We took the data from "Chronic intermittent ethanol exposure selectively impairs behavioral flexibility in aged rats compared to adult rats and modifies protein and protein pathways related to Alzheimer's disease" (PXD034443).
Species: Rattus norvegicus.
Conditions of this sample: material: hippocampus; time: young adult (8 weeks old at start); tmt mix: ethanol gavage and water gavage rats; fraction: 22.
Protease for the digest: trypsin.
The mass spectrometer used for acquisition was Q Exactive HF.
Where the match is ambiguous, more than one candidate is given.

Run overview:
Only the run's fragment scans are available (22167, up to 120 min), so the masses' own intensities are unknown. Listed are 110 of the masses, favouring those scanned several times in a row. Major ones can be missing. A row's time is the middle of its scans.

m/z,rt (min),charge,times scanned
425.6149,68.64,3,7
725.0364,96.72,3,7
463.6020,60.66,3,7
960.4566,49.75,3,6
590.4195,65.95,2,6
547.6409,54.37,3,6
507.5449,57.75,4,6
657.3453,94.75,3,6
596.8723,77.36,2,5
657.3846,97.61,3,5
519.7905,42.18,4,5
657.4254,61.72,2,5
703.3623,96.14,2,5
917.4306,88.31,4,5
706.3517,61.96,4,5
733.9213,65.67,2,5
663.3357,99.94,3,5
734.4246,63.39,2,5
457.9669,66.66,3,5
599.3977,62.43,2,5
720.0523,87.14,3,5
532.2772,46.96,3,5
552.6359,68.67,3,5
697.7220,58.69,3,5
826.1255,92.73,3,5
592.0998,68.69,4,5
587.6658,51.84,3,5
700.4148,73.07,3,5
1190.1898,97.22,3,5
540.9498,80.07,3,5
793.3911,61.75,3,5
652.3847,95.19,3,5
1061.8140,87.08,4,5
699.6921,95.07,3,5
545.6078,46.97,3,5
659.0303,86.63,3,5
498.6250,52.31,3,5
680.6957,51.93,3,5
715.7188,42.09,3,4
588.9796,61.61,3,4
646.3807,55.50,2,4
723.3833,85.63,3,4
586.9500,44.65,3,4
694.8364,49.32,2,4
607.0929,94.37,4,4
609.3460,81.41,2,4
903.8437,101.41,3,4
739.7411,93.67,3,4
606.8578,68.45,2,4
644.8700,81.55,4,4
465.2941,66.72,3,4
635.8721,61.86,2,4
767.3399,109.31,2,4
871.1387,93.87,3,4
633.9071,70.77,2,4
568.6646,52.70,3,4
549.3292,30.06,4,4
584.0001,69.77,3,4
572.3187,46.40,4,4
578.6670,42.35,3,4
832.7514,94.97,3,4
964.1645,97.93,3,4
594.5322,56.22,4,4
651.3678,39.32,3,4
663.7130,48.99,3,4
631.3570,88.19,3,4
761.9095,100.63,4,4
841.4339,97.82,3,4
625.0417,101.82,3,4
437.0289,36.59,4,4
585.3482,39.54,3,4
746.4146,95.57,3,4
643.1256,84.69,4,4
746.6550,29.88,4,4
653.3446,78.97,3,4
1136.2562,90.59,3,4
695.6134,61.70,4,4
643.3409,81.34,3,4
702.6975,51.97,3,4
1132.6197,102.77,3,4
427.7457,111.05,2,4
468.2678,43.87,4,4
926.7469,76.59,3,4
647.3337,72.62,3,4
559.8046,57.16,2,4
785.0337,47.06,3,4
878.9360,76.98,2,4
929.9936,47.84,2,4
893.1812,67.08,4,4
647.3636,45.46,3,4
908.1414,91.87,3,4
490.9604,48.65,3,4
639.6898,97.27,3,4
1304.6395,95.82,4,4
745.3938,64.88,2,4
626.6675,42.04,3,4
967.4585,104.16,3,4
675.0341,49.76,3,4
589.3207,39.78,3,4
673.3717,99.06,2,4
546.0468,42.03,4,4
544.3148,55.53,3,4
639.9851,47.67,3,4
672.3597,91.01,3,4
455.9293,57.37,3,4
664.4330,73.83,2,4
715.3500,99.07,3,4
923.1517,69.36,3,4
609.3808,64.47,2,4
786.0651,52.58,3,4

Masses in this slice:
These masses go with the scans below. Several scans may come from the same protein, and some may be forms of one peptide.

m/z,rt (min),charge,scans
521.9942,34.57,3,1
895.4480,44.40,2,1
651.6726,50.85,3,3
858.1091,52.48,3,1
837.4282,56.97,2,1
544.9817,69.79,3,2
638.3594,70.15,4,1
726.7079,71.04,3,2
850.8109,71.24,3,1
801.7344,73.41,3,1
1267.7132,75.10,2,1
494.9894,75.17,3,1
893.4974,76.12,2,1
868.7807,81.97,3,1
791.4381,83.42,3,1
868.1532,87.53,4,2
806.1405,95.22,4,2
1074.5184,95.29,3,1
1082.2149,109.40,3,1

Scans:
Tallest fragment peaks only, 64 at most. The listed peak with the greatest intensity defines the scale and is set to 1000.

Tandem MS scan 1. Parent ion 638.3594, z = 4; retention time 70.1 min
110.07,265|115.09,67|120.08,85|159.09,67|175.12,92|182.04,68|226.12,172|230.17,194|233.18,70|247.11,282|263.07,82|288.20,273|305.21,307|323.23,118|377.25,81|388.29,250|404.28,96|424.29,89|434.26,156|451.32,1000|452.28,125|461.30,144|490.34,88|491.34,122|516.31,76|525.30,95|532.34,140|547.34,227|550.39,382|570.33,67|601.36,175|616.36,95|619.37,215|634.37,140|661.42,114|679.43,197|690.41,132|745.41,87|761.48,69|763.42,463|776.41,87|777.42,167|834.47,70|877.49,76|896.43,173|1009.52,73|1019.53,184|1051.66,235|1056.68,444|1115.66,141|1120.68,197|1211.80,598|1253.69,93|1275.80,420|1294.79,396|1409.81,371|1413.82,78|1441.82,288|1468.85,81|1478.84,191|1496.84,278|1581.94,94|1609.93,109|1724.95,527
Shortlist: {"[+304.2071]-ELSEVK[+304.2071]DSLDM[+15.9949]EVK[+304.2071]": 0.99}
From: Endophilin-A1 (Sh3gl2, O35179)
Ion assignments: 305.21 is cleaved tag; 434.26 is b1; 451.32 is y1; 547.34 is b2; 550.39 is y2; 616.36 is b3-18; 634.37 is b3; 661.42 is y3-18; 679.43 is y3; 745.41 is b4-18; 763.42 is b4; 877.49 is y5-64; 1294.79 is b6; 1409.81 is b7; 1468.85 is a8; 1478.84 is b8-18; 1496.84 is b8; 1581.94 is a9; 1609.93 is b9; 1724.95 is b10
Probable second peptide in the scan: [+304.2071]-VGASASDGSVC[+57.0215]VLDLR, charge 3, m/z 637.34; its peaks: 175.12 is y1; 288.20 is y2; 461.30 is b2; 516.31 is y4; 532.34 is b3; 619.37 is b4; 690.41 is b5

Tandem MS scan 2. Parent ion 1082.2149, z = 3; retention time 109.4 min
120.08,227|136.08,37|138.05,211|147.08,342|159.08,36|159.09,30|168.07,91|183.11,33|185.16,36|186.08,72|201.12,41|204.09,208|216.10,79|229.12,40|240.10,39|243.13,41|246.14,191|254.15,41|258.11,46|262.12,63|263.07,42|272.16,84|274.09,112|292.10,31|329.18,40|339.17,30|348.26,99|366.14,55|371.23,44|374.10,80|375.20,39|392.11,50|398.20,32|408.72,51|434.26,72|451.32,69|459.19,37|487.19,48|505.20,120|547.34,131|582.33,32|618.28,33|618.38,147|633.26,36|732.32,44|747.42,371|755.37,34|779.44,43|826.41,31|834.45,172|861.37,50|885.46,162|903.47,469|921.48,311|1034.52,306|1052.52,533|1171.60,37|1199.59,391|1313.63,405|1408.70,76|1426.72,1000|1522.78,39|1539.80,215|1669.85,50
Shortlist: {"[+304.2071]-EIAESSMFNLLEM[+15.9949]DIEQVSQLSALVQ": 0.99}
From: Endophilin-A1 (Sh3gl2, O35179)
Ion assignments: 120.08 is Imm-F; 147.08 is y1; 159.08 is internal SA; 183.11 is internal LS-18; 201.12 is internal LS; 216.10 is internal SQ; 229.12 is y2-17; 240.10 is internal EQ-18; 243.13 is internal LE; 246.14 is y2; 254.15 is internal LSA-18; 258.11 is internal EQ; 262.12 is internal FN; 263.07 is internal M[+15.9949]D; 272.16 is internal LSA; 329.18 is internal SQL; 371.23 is internal SALV; 374.10 is internal EM[+15.9949]D-18; 375.20 is internal FNL; 392.11 is internal EM[+15.9949]D; 434.26 is b1; 505.20 is internal LEM[+15.9949]D; 547.34 is b2; 618.38 is b3; 747.42 is b4; 834.45 is b5; 903.47 is b6-18; 921.48 is b6; 1034.52 is b7-18; 1052.52 is b7; 1171.60 is a8; 1199.59 is b8; 1313.63 is b9; 1408.70 is b10-18; 1426.72 is b10; 1522.78 is b11-17; 1539.80 is b11

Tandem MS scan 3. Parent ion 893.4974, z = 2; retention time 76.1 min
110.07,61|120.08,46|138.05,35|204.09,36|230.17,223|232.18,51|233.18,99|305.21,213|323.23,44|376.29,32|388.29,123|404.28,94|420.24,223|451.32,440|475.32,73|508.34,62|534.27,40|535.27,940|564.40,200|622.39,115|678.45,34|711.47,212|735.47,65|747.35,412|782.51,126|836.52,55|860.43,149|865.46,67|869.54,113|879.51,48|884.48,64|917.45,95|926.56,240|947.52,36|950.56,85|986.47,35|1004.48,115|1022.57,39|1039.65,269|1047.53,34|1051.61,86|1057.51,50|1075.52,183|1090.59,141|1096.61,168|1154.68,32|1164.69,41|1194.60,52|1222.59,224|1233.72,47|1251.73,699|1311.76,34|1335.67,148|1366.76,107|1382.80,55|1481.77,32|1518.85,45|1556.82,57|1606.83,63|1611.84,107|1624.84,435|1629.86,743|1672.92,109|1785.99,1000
Shortlist: {"[+304.2071]-DDPDLGSAFLK[+304.2071]": 0.99}
From: ArfGAP with SH3 domain, ankyrin repeat and PH domain 2 (Asap2, A0A8I6GLF1)
Ion assignments: 120.08 is Imm-F; 305.21 is cleaved tag; 420.24 is b1; 451.32 is y1; 535.27 is b2; 564.40 is y2; 711.47 is y3; 747.35 is b4; 782.51 is y4; 860.43 is b5; 869.54 is y5; 917.45 is b6; 926.56 is y6; 986.47 is b7-18; 1004.48 is b7; 1039.65 is y7; 1047.53 is a8; 1057.51 is b8-18; 1075.52 is b8; 1154.68 is y8; 1194.60 is a9; 1222.59 is b9; 1233.72 is y9-18; 1251.73 is y9; 1335.67 is b10; 1366.76 is y10; 1785.99 is parent
Probable second peptide in the scan: [+304.2071]-VAFITGGGTGLGK[+304.2071], charge 2, m/z 893.54; its peaks: 475.32 is b2; 508.34 is y2; 622.39 is b3; 678.45 is y4; 735.47 is b4; 836.52 is b5; 950.56 is b7; 1051.61 is y9; 1164.69 is y10; 1311.76 is y11; 1382.80 is y12

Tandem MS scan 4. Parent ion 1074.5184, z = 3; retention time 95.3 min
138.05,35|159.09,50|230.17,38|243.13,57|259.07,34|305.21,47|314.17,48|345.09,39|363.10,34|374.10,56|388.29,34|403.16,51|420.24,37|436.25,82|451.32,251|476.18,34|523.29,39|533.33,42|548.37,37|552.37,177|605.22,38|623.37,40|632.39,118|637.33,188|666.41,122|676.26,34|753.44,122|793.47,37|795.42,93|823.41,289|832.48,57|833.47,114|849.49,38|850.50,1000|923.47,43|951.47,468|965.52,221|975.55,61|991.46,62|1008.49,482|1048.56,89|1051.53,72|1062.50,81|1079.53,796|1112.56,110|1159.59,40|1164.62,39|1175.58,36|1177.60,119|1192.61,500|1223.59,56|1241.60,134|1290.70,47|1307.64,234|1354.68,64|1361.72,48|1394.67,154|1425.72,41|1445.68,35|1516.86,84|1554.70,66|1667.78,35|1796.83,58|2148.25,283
Shortlist: {"[+304.2071]-MSNWQGAIDSC[+57.0215]LEALEM[+15.9949]DPSNTK[+304.2071]": 0.99}
From: Peptidyl-prolyl cis-trans isomerase D (Ppid, Q6DGG0)
Ion assignments: 159.09 is Imm-W; 243.13 is internal LE; 305.21 is cleaved tag; 314.17 is internal LEA; 345.09 is internal DSC[+57.0215]-18; 363.10 is internal DSC[+57.0215]; 403.16 is internal C[+57.0215]LE; 436.25 is b1; 451.32 is y1; 476.18 is internal IDSC[+57.0215]; 523.29 is b2; 552.37 is y2; 637.33 is b3; 666.41 is y3; 753.44 is y4; 795.42 is a4; 823.41 is b4; 832.48 is y5-18; 833.47 is y5-17; 850.50 is y5; 923.47 is a5; 951.47 is b5; 965.52 is y6; 991.46 is b6-17; 1008.49 is b6; 1048.56 is y7-64; 1051.53 is a7; 1062.50 is b7-17; 1079.53 is b7; 1112.56 is y7; 1164.62 is a8; 1175.58 is b8-17; 1177.60 is y8-64; 1192.61 is b8; 1223.59 is y8-18; 1241.60 is y8; 1307.64 is b9; 1354.68 is y9; 1361.72 is y10-64; 1394.67 is b10; 1425.72 is y10; 1554.70 is b11; 1667.78 is b12; 1796.83 is b13

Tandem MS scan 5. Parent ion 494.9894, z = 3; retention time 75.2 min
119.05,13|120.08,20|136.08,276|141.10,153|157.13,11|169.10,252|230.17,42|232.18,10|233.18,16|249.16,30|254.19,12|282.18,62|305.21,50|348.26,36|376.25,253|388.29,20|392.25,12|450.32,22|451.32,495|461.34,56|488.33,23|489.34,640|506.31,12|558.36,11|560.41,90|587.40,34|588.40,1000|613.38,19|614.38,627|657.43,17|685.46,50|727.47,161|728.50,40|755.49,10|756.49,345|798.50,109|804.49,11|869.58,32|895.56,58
Shortlist: {"[+304.2071]-ALVPALYK[+304.2071]": 0.99}
From: Hyccin PI4KA lipid kinase complex subunit 2 (Hycc2, A0ABK0LQQ4)
Ion assignments: 136.08 is Imm-Y; 141.10 is internal PA-28; 169.10 is internal PA; 282.18 is internal PAL; 305.21 is cleaved tag; 348.26 is a1; 376.25 is b1; 451.32 is y1; 461.34 is a2; 489.34 is b2; 560.41 is a3; 588.40 is b3; 614.38 is y2; 685.46 is b4; 727.47 is y3; 728.50 is a5; 756.49 is b5; 798.50 is y4; 869.58 is b6; 895.56 is y5

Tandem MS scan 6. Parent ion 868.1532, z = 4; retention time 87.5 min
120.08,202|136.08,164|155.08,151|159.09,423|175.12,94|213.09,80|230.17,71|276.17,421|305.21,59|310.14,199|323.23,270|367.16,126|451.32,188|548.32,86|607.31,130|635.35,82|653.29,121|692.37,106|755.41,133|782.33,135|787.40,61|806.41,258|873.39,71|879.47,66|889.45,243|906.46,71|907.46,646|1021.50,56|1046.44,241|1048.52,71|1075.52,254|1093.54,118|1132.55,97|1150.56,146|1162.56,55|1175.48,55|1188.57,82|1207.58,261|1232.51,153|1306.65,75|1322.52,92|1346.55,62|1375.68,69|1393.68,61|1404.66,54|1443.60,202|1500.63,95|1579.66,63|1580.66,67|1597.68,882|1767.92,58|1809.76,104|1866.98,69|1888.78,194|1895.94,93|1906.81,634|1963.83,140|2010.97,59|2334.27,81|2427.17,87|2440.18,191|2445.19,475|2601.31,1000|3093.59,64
Shortlist: {"[+304.2071]-GWSGNTWGGVSIGPPDPGPNGETYEDFDTR": 0.99}
From: Small ribosomal subunit protein uS5m (Mrps5, D3ZYT2)
Ion assignments: 120.08 is Imm-F; 136.08 is Imm-Y; 155.08 is internal GP; 159.09 is Imm-W; 175.12 is y1; 213.09 is internal PD; 276.17 is y2; 305.21 is cleaved tag; 310.14 is internal PPD; 367.16 is internal GPPD; 548.32 is b2; 635.35 is b3; 653.29 is y5; 692.37 is b4; 782.33 is y6; 806.41 is b5; 879.47 is a6; 889.45 is b6-18; 907.46 is b6; 1046.44 is y8; 1075.52 is b7-18; 1093.54 is b7; 1132.55 is b8-18; 1150.56 is b8; 1175.48 is y9; 1207.58 is b9; 1232.51 is y10; 1306.65 is b10; 1346.55 is y11; 1375.68 is b11-18; 1393.68 is b11; 1443.60 is y12; 1500.63 is y13; 1579.66 is y14-18; 1580.66 is y14-17; 1597.68 is y14; 1809.76 is y16; 1888.78 is y17-18; 1906.81 is y17; 1963.83 is y18

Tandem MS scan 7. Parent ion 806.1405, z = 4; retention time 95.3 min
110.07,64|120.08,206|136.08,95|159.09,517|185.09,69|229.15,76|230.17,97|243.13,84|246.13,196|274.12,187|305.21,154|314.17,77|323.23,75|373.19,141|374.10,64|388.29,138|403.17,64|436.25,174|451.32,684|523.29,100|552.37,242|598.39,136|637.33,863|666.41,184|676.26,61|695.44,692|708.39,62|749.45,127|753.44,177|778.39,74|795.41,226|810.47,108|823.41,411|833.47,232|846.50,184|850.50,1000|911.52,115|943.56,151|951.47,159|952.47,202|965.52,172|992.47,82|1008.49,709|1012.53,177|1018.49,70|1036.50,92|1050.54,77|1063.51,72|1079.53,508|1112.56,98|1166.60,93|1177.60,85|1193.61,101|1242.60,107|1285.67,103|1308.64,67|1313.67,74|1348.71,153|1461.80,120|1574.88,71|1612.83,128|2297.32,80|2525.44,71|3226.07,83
Same neutral mass as scan 4, at another charge and at about the same time. Shared peaks include scan 4's b7, y1, y2, y3, y4, y5, y6 and y7.
Shortlist: {"[+304.2071]-MSNWQGAIDSC[+57.0215]LEALEM[+15.9949]DPSNTK[+304.2071]": 0.99}
From: Peptidyl-prolyl cis-trans isomerase D (Ppid, Q6DGG0)
Ion assignments: 159.09 is Imm-W; 185.09 is internal PS; 243.13 is internal LE; 246.13 is internal C[+57.0215]L-28; 274.12 is internal C[+57.0215]L; 305.21 is cleaved tag; 314.17 is internal LEA; 403.17 is internal C[+57.0215]LE; 436.25 is b1; 451.32 is y1; 523.29 is b2; 552.37 is y2; 637.33 is b3; 666.41 is y3; 753.44 is y4; 795.41 is a4; 823.41 is b4; 833.47 is y5-17; 850.50 is y5; 951.47 is b5; 965.52 is y6; 1008.49 is b6; 1063.51 is y16-17^2; 1079.53 is b7; 1112.56 is y7; 1177.60 is y8-64

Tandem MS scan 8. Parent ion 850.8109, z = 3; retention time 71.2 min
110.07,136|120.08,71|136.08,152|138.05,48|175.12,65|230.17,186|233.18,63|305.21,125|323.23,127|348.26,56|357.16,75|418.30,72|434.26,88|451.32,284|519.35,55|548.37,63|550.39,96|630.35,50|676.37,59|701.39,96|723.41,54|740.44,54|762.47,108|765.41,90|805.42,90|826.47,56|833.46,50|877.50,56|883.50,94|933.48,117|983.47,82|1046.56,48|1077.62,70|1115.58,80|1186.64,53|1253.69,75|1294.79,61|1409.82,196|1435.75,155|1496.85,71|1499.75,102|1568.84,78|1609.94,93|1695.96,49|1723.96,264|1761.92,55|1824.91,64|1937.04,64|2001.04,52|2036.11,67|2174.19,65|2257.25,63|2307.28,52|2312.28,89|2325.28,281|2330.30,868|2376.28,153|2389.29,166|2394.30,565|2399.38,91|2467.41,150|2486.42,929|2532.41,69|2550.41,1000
Same neutral mass as scan 1, in a different charge state. Shared peaks include scan 1's b1, b6, b7, b8, b9, y1 and y2.
Shortlist: {"[+304.2071]-ELSEVK[+304.2071]DSLDM[+15.9949]EVK[+304.2071]": 0.90}
From: Endophilin-A1 (Sh3gl2, O35179)
Ion assignments: 305.21 is cleaved tag; 434.26 is b1; 451.32 is y1; 519.35 is a2; 550.39 is y2; 762.47 is y4-64; 826.47 is y4; 877.50 is y5-64; 1077.62 is y7-64; 1294.79 is b6; 1409.82 is b7; 1496.85 is b8; 1609.94 is b9; 1937.04 is b12-64; 2001.04 is b12; 2036.11 is b13-64; 2550.41 is parent

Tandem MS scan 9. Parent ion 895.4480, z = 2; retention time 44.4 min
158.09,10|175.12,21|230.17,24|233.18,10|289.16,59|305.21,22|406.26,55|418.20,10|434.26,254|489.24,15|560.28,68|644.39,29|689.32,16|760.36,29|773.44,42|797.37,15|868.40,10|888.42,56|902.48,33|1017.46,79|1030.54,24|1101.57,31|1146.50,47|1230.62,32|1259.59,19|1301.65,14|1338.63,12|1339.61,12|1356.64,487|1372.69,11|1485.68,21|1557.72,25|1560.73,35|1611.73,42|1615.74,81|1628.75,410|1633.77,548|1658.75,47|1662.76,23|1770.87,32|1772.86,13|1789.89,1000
Shortlist: {"[+304.2071]-EPLEEQAEAAEGGR": 0.99}
From: Myosin XVIIIa (Myo18a, A0A8I5Y6H7)
Ion assignments: 158.09 is y1-17; 175.12 is y1; 289.16 is y3; 305.21 is cleaved tag; 406.26 is a1; 418.20 is y4; 434.26 is b1; 489.24 is y5; 560.28 is y6; 644.39 is b3; 689.32 is y7; 760.36 is y8; 773.44 is b4; 888.42 is y9; 902.48 is b5; 1017.46 is y10; 1030.54 is b6; 1101.57 is b7; 1146.50 is y11; 1230.62 is b8; 1259.59 is y12; 1301.65 is b9; 1338.63 is y13-18; 1339.61 is y13-17; 1356.64 is y13; 1372.69 is b10; 1789.89 is parent

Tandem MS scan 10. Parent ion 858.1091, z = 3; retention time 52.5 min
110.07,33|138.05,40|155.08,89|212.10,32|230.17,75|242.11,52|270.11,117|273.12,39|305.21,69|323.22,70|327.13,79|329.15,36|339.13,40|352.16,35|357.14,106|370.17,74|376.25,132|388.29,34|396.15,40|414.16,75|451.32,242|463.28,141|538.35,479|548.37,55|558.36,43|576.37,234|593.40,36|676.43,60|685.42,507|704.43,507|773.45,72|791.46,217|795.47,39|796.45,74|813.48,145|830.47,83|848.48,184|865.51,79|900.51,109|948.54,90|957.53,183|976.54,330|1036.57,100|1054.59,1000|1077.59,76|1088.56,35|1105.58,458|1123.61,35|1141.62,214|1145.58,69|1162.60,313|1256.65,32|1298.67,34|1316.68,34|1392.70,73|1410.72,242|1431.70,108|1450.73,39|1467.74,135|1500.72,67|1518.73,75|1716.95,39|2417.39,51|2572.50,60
Shortlist: {"[+304.2071]-ASLQSGQEGPGDSPGSQFSK[+304.2071]": 0.99}
From: Forkhead box protein O1 (Foxo1, G3V7R4)
Ion assignments: 155.08 is internal GP; 212.10 is internal GPG; 242.11 is internal SPG; 270.11 is internal PGD; 273.12 is internal QSG; 305.21 is cleaved tag; 327.13 is internal GPGD; 329.15 is internal SPGS; 357.14 is internal PGDS; 370.17 is internal PGSQ; 376.25 is b1; 451.32 is y1; 463.28 is b2; 538.35 is y2; 548.37 is a3; 558.36 is b3-18; 576.37 is b3; 676.43 is a4; 685.42 is y3; 704.43 is b4; 773.45 is b5-18; 791.46 is b5; 795.47 is y4-18; 796.45 is y4-17; 813.48 is y4; 830.47 is b6-18; 848.48 is b6; 900.51 is y5; 948.54 is a7; 957.53 is y6; 976.54 is b7; 1036.57 is y7-18; 1054.59 is y7; 1077.59 is a8; 1088.56 is b8-17; 1105.58 is b8; 1123.61 is y8-18; 1141.62 is y8; 1145.58 is b9-17; 1162.60 is b9; 1256.65 is y9; 1298.67 is b11-18; 1316.68 is b11; 1392.70 is y11-18; 1410.72 is y11; 1431.70 is b12; 1467.74 is y12; 1500.72 is b13-18; 1518.73 is b13

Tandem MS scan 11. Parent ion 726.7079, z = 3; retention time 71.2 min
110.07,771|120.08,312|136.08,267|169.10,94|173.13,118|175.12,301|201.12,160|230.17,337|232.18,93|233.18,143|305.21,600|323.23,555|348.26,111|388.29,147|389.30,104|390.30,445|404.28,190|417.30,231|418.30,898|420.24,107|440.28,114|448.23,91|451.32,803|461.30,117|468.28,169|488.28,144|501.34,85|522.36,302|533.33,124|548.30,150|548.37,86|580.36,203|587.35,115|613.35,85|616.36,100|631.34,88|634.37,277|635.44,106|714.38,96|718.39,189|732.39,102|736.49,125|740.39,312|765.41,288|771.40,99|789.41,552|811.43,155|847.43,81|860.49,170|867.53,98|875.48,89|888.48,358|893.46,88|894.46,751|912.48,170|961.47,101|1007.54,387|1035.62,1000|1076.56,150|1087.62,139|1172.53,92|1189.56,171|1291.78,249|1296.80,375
Shortlist: {"[+304.2071]-VETMELC[+57.0215]VTAC[+57.0215]EK[+304.2071]": 0.99}
From: Dynein light chain (Dnal4, A0A9K3Y7T6)
Ion assignments: 305.21 is cleaved tag; 404.28 is b1; 448.23 is y5-17^2; 451.32 is y1; 533.33 is b2; 580.36 is y2; 616.36 is b3-18; 634.37 is b3; 740.39 is y3; 765.41 is b4; 811.43 is y4; 894.46 is b5; 912.48 is y5; 1007.54 is b6
Probable second peptide in the scan: [+304.2071]-IPAMTIAK[+304.2071], charge 2, m/z 726.96; its peaks: 522.36 is y2; 635.44 is y3; 736.49 is y4; 867.53 is y5; 1035.62 is y7

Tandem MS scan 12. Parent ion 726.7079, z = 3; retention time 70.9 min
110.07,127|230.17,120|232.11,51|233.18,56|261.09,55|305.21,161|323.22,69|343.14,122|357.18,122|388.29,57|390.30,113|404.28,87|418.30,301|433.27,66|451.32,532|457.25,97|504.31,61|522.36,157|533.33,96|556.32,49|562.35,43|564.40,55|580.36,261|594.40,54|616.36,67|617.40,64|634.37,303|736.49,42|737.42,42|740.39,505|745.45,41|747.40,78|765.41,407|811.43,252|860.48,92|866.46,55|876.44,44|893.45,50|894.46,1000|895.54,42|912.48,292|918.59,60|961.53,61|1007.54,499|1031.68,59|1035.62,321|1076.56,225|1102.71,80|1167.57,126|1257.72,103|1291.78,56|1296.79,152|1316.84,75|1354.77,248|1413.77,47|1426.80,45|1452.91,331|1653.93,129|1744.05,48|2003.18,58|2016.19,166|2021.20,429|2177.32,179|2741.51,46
Same precursor as scan 11 and at about the same time. The peaks in common include scan 11's b4, b5, b6, y1, y2, y3, y4 and y5.
Shortlist: {"[+304.2071]-VETMELC[+57.0215]VTAC[+57.0215]EK[+304.2071]": 0.99}
From: Dynein light chain (Dnal4, A0A9K3Y7T6)
Ion assignments: 305.21 is cleaved tag; 404.28 is b1; 451.32 is y1; 533.33 is b2; 562.35 is y2-18; 580.36 is y2; 616.36 is b3-18; 634.37 is b3; 737.42 is a4; 740.39 is y3; 747.40 is b4-18; 765.41 is b4; 811.43 is y4; 866.46 is a5; 876.44 is b5-18; 894.46 is b5; 912.48 is y5; 1007.54 is b6; 1167.57 is b7

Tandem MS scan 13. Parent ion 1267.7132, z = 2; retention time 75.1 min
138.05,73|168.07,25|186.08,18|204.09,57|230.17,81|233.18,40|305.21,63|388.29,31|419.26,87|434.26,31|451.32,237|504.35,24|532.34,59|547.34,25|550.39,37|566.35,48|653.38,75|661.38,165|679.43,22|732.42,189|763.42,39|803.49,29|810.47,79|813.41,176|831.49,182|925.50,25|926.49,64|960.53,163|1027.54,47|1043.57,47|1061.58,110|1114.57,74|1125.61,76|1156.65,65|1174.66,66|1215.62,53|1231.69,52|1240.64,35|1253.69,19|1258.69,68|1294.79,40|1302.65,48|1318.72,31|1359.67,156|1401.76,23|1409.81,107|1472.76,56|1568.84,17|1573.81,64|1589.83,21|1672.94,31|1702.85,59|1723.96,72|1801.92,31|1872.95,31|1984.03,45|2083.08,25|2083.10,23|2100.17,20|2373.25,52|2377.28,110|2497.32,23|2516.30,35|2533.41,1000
Against scan 1, the neutral mass is about 16.00 Da lighter. The peaks in common include that scan's b1, b2, b4, b6, b7, y1, y2 and y3.
Shortlist: {"[+304.2071]-ELSEVK[+304.2071]DSLDMEVK[+304.2071]": 0.99}
From: Endophilin-A1 (Sh3gl2, O35179)
Ion assignments: 305.21 is cleaved tag; 434.26 is b1; 451.32 is y1; 547.34 is b2; 550.39 is y2; 679.43 is y3; 763.42 is b4; 810.47 is y4; 925.50 is y5; 1125.61 is y7; 1240.64 is y8; 1294.79 is b6; 1409.81 is b7; 1672.94 is y9
Probable second peptide in the scan: [+304.2071]-NLEAVETLGSTSTIC[+57.0215]SDK[+304.2071], charge 2, m/z 1267.17; its peaks: 532.34 is b2; 566.35 is y2; 653.38 is y3; 661.38 is b3; 732.42 is b4; 813.41 is y4; 831.49 is b5; 926.49 is y5; 960.53 is b6; 1027.54 is y6; 1061.58 is b7; 1114.57 is y7; 1174.66 is b8; 1215.62 is y8; 1231.69 is b9; 1302.65 is y9; 1318.72 is b10; 1359.67 is y10; 1472.76 is y11; 1573.81 is y12; 1702.85 is y13; 1801.92 is y14; 1872.95 is y15

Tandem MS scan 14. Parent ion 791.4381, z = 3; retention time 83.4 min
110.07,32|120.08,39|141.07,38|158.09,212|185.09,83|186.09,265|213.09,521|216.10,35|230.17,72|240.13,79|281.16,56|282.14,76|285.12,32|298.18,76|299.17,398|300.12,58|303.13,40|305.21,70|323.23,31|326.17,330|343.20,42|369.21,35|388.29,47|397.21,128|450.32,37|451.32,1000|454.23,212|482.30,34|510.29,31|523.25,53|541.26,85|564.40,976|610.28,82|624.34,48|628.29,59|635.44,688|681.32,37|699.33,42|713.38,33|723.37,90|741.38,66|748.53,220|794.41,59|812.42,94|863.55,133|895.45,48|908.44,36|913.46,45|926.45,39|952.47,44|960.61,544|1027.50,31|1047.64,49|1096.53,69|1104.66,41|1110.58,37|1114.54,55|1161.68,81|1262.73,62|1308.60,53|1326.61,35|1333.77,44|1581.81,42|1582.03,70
Shortlist: {"NALPDIQSSLATGGSPDLALK[+304.2071]": 0.99}
From: cAMP-dependent protein kinase inhibitor beta (Pkib, P27775)
Ion assignments: 158.09 is a2; 185.09 is internal SP; 186.09 is b2; 213.09 is internal PD; 216.10 is internal QS; 281.16 is b3-18; 282.14 is b3-17; 285.12 is internal QSS-18; 299.17 is b3; 300.12 is internal SPD; 303.13 is internal QSS; 305.21 is cleaved tag; 326.17 is internal LPD; 343.20 is internal LATG; 397.21 is internal ALPD; 451.32 is y1; 454.23 is internal PDIQ; 510.29 is internal PDLAL; 541.26 is internal PDIQS; 564.40 is y2; 624.34 is b6; 628.29 is internal PDIQSS; 635.44 is y3; 748.53 is y4; 863.55 is y5; 926.45 is b9; 960.61 is y6; 1047.64 is y7; 1104.66 is y8; 1110.58 is b11; 1161.68 is y9; 1262.73 is y10; 1333.77 is y11

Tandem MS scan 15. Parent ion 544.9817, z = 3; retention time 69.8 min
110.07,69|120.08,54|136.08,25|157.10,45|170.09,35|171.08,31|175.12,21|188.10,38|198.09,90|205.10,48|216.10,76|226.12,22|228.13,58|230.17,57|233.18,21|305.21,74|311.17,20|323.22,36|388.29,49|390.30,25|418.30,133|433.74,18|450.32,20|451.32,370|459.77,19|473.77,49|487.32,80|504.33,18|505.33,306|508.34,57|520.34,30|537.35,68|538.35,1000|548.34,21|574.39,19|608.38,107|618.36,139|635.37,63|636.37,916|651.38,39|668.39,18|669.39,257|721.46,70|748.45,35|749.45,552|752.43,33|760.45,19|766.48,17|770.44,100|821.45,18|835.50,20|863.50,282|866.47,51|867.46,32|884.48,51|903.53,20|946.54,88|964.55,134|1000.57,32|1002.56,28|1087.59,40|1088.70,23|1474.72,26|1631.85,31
Shortlist: {"[+304.2071]-LSMINTMSK[+304.2071]": 0.99}
From: Endophilin-A1 (Sh3gl2, O35179)
Ion assignments: 188.10 is internal NT-28; 198.09 is internal NT-18; 216.10 is internal NT; 228.13 is internal IN; 305.21 is cleaved tag; 390.30 is a1; 418.30 is b1; 433.74 is y5-18^2; 451.32 is y1; 487.32 is b2-18; 505.33 is b2; 520.34 is y2-18; 538.35 is y2; 608.38 is a3; 618.36 is b3-18; 636.37 is b3; 651.38 is y3-18; 669.39 is y3; 721.46 is a4; 749.45 is b4; 752.43 is y4-18; 770.44 is y4; 835.50 is a5; 863.50 is b5; 866.47 is y5-18; 867.46 is y5-17; 884.48 is y5; 946.54 is b6-18; 964.55 is b6

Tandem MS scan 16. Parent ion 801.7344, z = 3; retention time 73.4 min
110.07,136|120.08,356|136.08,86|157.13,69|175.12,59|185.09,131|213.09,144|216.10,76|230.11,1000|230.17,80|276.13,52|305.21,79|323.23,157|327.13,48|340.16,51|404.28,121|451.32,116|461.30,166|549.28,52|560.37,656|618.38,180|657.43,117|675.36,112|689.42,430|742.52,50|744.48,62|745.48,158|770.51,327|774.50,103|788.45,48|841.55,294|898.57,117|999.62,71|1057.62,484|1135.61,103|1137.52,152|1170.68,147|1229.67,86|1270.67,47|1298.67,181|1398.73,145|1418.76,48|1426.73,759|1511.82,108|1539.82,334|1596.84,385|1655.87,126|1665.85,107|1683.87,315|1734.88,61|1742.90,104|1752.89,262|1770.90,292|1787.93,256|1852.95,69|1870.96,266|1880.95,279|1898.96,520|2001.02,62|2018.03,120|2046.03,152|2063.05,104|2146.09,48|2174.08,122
Shortlist: {"[+304.2071]-EDRPVSFYQLGSSQFQPN": 0.99}
From: ArfGAP with SH3 domain, ankyrin repeat and PH domain 2 (Asap2, A0A8I6GLF1)
Ion assignments: 120.08 is Imm-F; 136.08 is Imm-Y; 213.09 is y2-17; 216.10 is internal SQ; 230.11 is y2; 276.13 is internal QF; 305.21 is cleaved tag; 340.16 is y3-18; 549.28 is b2; 1135.61 is b7; 1270.67 is a8; 1298.67 is b8; 1398.73 is a9; 1426.73 is b9; 1511.82 is a10; 1539.82 is b10; 1596.84 is b11; 1655.87 is a12; 1665.85 is b12-18; 1683.87 is b12; 1742.90 is a13; 1752.89 is b13-18; 1770.90 is b13; 1870.96 is a14; 1880.95 is b14-18; 1898.96 is b14; 2018.03 is a15; 2046.03 is b15; 2146.09 is a16; 2174.08 is b16

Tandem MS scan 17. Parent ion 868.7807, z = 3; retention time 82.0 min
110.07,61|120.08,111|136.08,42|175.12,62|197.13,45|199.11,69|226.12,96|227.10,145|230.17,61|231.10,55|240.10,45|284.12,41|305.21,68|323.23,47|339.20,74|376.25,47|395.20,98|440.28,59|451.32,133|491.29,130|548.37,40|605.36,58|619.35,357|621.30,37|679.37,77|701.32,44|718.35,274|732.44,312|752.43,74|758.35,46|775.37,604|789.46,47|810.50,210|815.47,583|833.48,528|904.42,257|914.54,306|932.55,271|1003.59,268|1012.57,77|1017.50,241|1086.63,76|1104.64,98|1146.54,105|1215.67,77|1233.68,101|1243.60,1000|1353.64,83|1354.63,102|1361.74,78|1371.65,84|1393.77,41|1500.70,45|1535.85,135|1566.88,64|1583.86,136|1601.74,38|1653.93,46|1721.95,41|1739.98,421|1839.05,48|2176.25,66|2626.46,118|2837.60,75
Shortlist: {"[+304.2071]-WQLTVATEQPELEGPPEGYR": 0.99}
From: Nucleolar RNA helicase 2 (Ddx21, Q3B8Q1)
Ion assignments: 136.08 is Imm-Y; 175.12 is y1; 199.11 is internal PE-28; 226.12 is internal QP; 227.10 is internal PE; 231.10 is internal TE; 284.12 is internal EGP; 305.21 is cleaved tag; 395.20 is y3; 491.29 is b1; 619.35 is b2; 621.30 is y5; 701.32 is y6-17; 718.35 is y6; 732.44 is b3; 758.35 is y7-17; 775.37 is y7; 815.47 is b4-18; 833.48 is b4; 904.42 is y8; 914.54 is b5-18; 932.55 is b5; 1003.59 is b6; 1017.50 is y9; 1086.63 is b7-18; 1104.64 is b7; 1146.54 is y10; 1215.67 is b8-18; 1233.68 is b8; 1243.60 is y11; 1353.64 is y12-18; 1354.63 is y12-17; 1361.74 is b9; 1371.65 is y12; 1500.70 is y13; 1601.74 is y14

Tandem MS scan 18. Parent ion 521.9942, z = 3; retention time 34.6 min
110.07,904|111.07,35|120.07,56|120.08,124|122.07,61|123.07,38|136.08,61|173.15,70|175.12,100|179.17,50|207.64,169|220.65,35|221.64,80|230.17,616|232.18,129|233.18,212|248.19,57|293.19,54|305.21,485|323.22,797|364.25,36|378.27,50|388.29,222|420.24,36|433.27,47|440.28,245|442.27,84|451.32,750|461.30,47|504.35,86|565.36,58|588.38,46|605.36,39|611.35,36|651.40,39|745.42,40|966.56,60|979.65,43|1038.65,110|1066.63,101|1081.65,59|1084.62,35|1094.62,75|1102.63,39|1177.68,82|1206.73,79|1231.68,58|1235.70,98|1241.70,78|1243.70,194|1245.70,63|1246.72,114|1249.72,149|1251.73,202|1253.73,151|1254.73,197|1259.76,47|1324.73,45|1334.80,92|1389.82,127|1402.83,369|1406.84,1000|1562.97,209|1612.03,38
Shortlist: no confident match

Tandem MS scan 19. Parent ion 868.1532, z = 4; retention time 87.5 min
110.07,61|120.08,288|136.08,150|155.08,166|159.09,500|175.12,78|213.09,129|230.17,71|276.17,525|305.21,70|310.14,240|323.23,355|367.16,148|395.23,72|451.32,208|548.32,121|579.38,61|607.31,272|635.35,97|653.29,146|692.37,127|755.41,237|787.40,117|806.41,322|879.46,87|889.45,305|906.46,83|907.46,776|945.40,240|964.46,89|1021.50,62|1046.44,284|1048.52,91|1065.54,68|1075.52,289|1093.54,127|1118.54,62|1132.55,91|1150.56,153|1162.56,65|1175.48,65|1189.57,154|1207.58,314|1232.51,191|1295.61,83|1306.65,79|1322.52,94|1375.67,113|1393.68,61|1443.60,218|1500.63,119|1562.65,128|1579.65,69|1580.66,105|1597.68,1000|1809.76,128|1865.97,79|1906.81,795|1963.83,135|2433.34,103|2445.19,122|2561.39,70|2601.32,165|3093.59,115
The same precursor as scan 6 and at about the same time. The peaks in common include scan 6's y9, y10, y12, y13, y14, y16, y17 and y18.
Shortlist: {"[+304.2071]-GWSGNTWGGVSIGPPDPGPNGETYEDFDTR": 0.99}
From: Small ribosomal subunit protein uS5m (Mrps5, D3ZYT2)
Ion assignments: 120.08 is Imm-F; 136.08 is Imm-Y; 155.08 is internal GP; 159.09 is Imm-W; 175.12 is y1; 213.09 is internal PD; 276.17 is y2; 305.21 is cleaved tag; 310.14 is internal PPD; 367.16 is internal GPPD; 548.32 is b2; 635.35 is b3; 653.29 is y5; 692.37 is b4; 806.41 is b5; 879.46 is a6; 889.45 is b6-18; 907.46 is b6; 945.40 is y7; 1046.44 is y8; 1065.54 is a7; 1075.52 is b7-18; 1093.54 is b7; 1132.55 is b8-18; 1150.56 is b8; 1175.48 is y9; 1189.57 is b9-18; 1207.58 is b9; 1232.51 is y10; 1306.65 is b10; 1375.67 is b11-18; 1393.68 is b11; 1443.60 is y12; 1500.63 is y13; 1580.66 is y14-17; 1597.68 is y14; 1809.76 is y16; 1906.81 is y17; 1963.83 is y18

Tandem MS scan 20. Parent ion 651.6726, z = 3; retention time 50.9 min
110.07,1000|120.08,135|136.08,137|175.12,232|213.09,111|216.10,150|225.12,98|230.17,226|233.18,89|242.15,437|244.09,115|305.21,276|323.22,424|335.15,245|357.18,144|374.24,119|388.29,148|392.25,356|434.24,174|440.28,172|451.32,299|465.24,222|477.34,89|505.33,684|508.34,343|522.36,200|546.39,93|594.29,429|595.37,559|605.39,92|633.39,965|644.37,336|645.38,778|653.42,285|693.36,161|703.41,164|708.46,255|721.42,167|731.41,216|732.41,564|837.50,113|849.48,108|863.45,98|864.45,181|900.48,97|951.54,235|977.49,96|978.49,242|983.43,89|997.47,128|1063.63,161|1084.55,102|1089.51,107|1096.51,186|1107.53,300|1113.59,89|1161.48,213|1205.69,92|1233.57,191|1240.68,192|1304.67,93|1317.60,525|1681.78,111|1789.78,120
Shortlist: {"[+304.2071]-SLQSQENMSPLASTR": 0.99}
From: Endonuclease domain containing 1 (Endod1, D3ZIP8)
Ion assignments: 175.12 is y1; 305.21 is cleaved tag; 392.25 is b1; 434.24 is y4; 477.34 is a2; 505.33 is b2; 605.39 is a3; 633.39 is b3; 644.37 is y6; 731.41 is y7

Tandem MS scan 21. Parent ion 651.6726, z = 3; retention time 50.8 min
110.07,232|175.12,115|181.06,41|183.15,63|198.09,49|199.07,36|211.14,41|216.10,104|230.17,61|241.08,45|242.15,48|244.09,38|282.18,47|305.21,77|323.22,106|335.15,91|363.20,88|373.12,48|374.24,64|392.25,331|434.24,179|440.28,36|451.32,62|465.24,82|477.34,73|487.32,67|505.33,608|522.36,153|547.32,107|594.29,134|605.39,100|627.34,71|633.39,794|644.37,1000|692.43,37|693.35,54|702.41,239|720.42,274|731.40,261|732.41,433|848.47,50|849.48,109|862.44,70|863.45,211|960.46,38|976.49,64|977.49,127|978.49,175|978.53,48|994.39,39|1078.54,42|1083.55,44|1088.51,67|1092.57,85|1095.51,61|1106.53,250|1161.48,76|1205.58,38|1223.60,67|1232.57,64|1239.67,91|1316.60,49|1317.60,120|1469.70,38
Same precursor as scan 20 and at about the same time. The peaks in common include scan 20's b1, b2, b3, y1, y4, y6 and y7.
Shortlist: {"[+304.2071]-SLQSQENMSPLASTR": 0.99}
From: Endonuclease domain containing 1 (Endod1, D3ZIP8)
Ion assignments: 175.12 is y1; 183.15 is internal PL-28; 198.09 is internal QS-18; 211.14 is internal PL; 216.10 is internal QS; 242.15 is internal LQ; 244.09 is internal EN; 282.18 is internal PLA; 305.21 is cleaved tag; 363.20 is y3; 392.25 is b1; 434.24 is y4; 477.34 is a2; 487.32 is b2-18; 505.33 is b2; 547.32 is y5; 605.39 is a3; 627.34 is y6-17; 633.39 is b3; 644.37 is y6; 692.43 is a4; 702.41 is b4-18; 720.42 is b4; 731.40 is y7; 848.47 is b5; 862.44 is y8; 976.49 is y9; 1088.51 is y10-17; 1205.58 is b8-17

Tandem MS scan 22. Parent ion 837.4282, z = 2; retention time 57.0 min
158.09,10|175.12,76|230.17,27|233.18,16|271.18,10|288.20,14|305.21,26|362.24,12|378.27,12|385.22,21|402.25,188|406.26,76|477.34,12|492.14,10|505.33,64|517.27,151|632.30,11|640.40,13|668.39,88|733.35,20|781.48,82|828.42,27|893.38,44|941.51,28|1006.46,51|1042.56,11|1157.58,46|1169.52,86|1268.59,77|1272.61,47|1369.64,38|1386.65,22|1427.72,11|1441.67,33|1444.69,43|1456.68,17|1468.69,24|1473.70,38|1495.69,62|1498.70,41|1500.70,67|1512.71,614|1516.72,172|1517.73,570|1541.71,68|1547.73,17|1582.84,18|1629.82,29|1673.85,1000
Shortlist: {"[+304.2071]-TVYLC[+57.0215]TDDNLR": 0.99}
From: Adhesion G protein-coupled receptor B3 (Adgrb3, D4A831)
Ion assignments: 158.09 is y1-17; 175.12 is y1; 271.18 is y2-17; 288.20 is y2; 305.21 is cleaved tag; 378.27 is a1; 385.22 is y3-17; 402.25 is y3; 406.26 is b1; 477.34 is a2; 492.14 is internal C[+57.0215]TDD; 505.33 is b2; 517.27 is y4; 632.30 is y5; 640.40 is a3; 668.39 is b3; 733.35 is y6; 781.48 is b4; 828.42 is parent-18^2; 893.38 is y7; 941.51 is b5; 1006.46 is y8; 1042.56 is b6; 1157.58 is b7; 1169.52 is y9; 1268.59 is y10; 1272.61 is b8; 1386.65 is b9; 1673.85 is parent

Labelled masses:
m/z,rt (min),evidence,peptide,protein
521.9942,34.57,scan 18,unknown,-
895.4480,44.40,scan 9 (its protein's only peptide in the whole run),[+304.2071]-EPLEEQAEAAEGGR,Myo18a (rests on one peptide)
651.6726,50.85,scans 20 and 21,[+304.2071]-SLQSQENMSPLASTR,Endod1
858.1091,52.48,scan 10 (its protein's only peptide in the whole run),[+304.2071]-ASLQSGQEGPGDSPGSQFSK[+304.2071],Foxo1 (rests on one peptide)
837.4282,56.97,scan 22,[+304.2071]-TVYLC[+57.0215]TDDNLR,Adgrb3
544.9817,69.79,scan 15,[+304.2071]-LSMINTMSK[+304.2071],Sh3gl2
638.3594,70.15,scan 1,[+304.2071]-ELSEVK[+304.2071]DSLDM[+15.9949]EVK[+304.2071],Sh3gl2
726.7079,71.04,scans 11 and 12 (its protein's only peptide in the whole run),[+304.2071]-VETMELC[+57.0215]VTAC[+57.0215]EK[+304.2071],Dnal4 (rests on one peptide)
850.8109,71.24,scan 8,[+304.2071]-ELSEVK[+304.2071]DSLDM[+15.9949]EVK[+304.2071],Sh3gl2
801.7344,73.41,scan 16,[+304.2071]-EDRPVSFYQLGSSQFQPN,Asap2
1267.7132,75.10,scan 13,[+304.2071]-ELSEVK[+304.2071]DSLDMEVK[+304.2071],Sh3gl2
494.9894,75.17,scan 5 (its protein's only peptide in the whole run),[+304.2071]-ALVPALYK[+304.2071],Hycc2 (rests on one peptide)
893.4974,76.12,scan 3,[+304.2071]-DDPDLGSAFLK[+304.2071],Asap2
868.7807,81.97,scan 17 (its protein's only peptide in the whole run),[+304.2071]-WQLTVATEQPELEGPPEGYR,Ddx21 (rests on one peptide)
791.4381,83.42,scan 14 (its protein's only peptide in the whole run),NALPDIQSSLATGGSPDLALK[+304.2071],Pkib (rests on one peptide)
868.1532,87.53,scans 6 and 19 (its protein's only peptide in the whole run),[+304.2071]-GWSGNTWGGVSIGPPDPGPNGETYEDFDTR,Mrps5 (rests on one peptide)
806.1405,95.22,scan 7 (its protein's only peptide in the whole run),[+304.2071]-MSNWQGAIDSC[+57.0215]LEALEM[+15.9949]DPSNTK[+304.2071],Ppid (rests on one peptide)
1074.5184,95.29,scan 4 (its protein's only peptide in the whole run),[+304.2071]-MSNWQGAIDSC[+57.0215]LEALEM[+15.9949]DPSNTK[+304.2071],Ppid (rests on one peptide)
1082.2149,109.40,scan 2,[+304.2071]-EIAESSMFNLLEM[+15.9949]DIEQVSQLSALVQ,Sh3gl2

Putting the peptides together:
- Scans 1, 2, 8, 13 and 15: 3 peptides of Endophilin-A1 (Sh3gl2, O35179). These scans cover residues 68-76, 123-136 and 195-220 of its 352 residues.
- Scans 3 and 16: 2 peptides of ArfGAP with SH3 domain, ankyrin repeat and PH domain 2 (Asap2, A0A8I6GLF1). These scans cover residues 90-100 and 720-737 of its 1003 residues.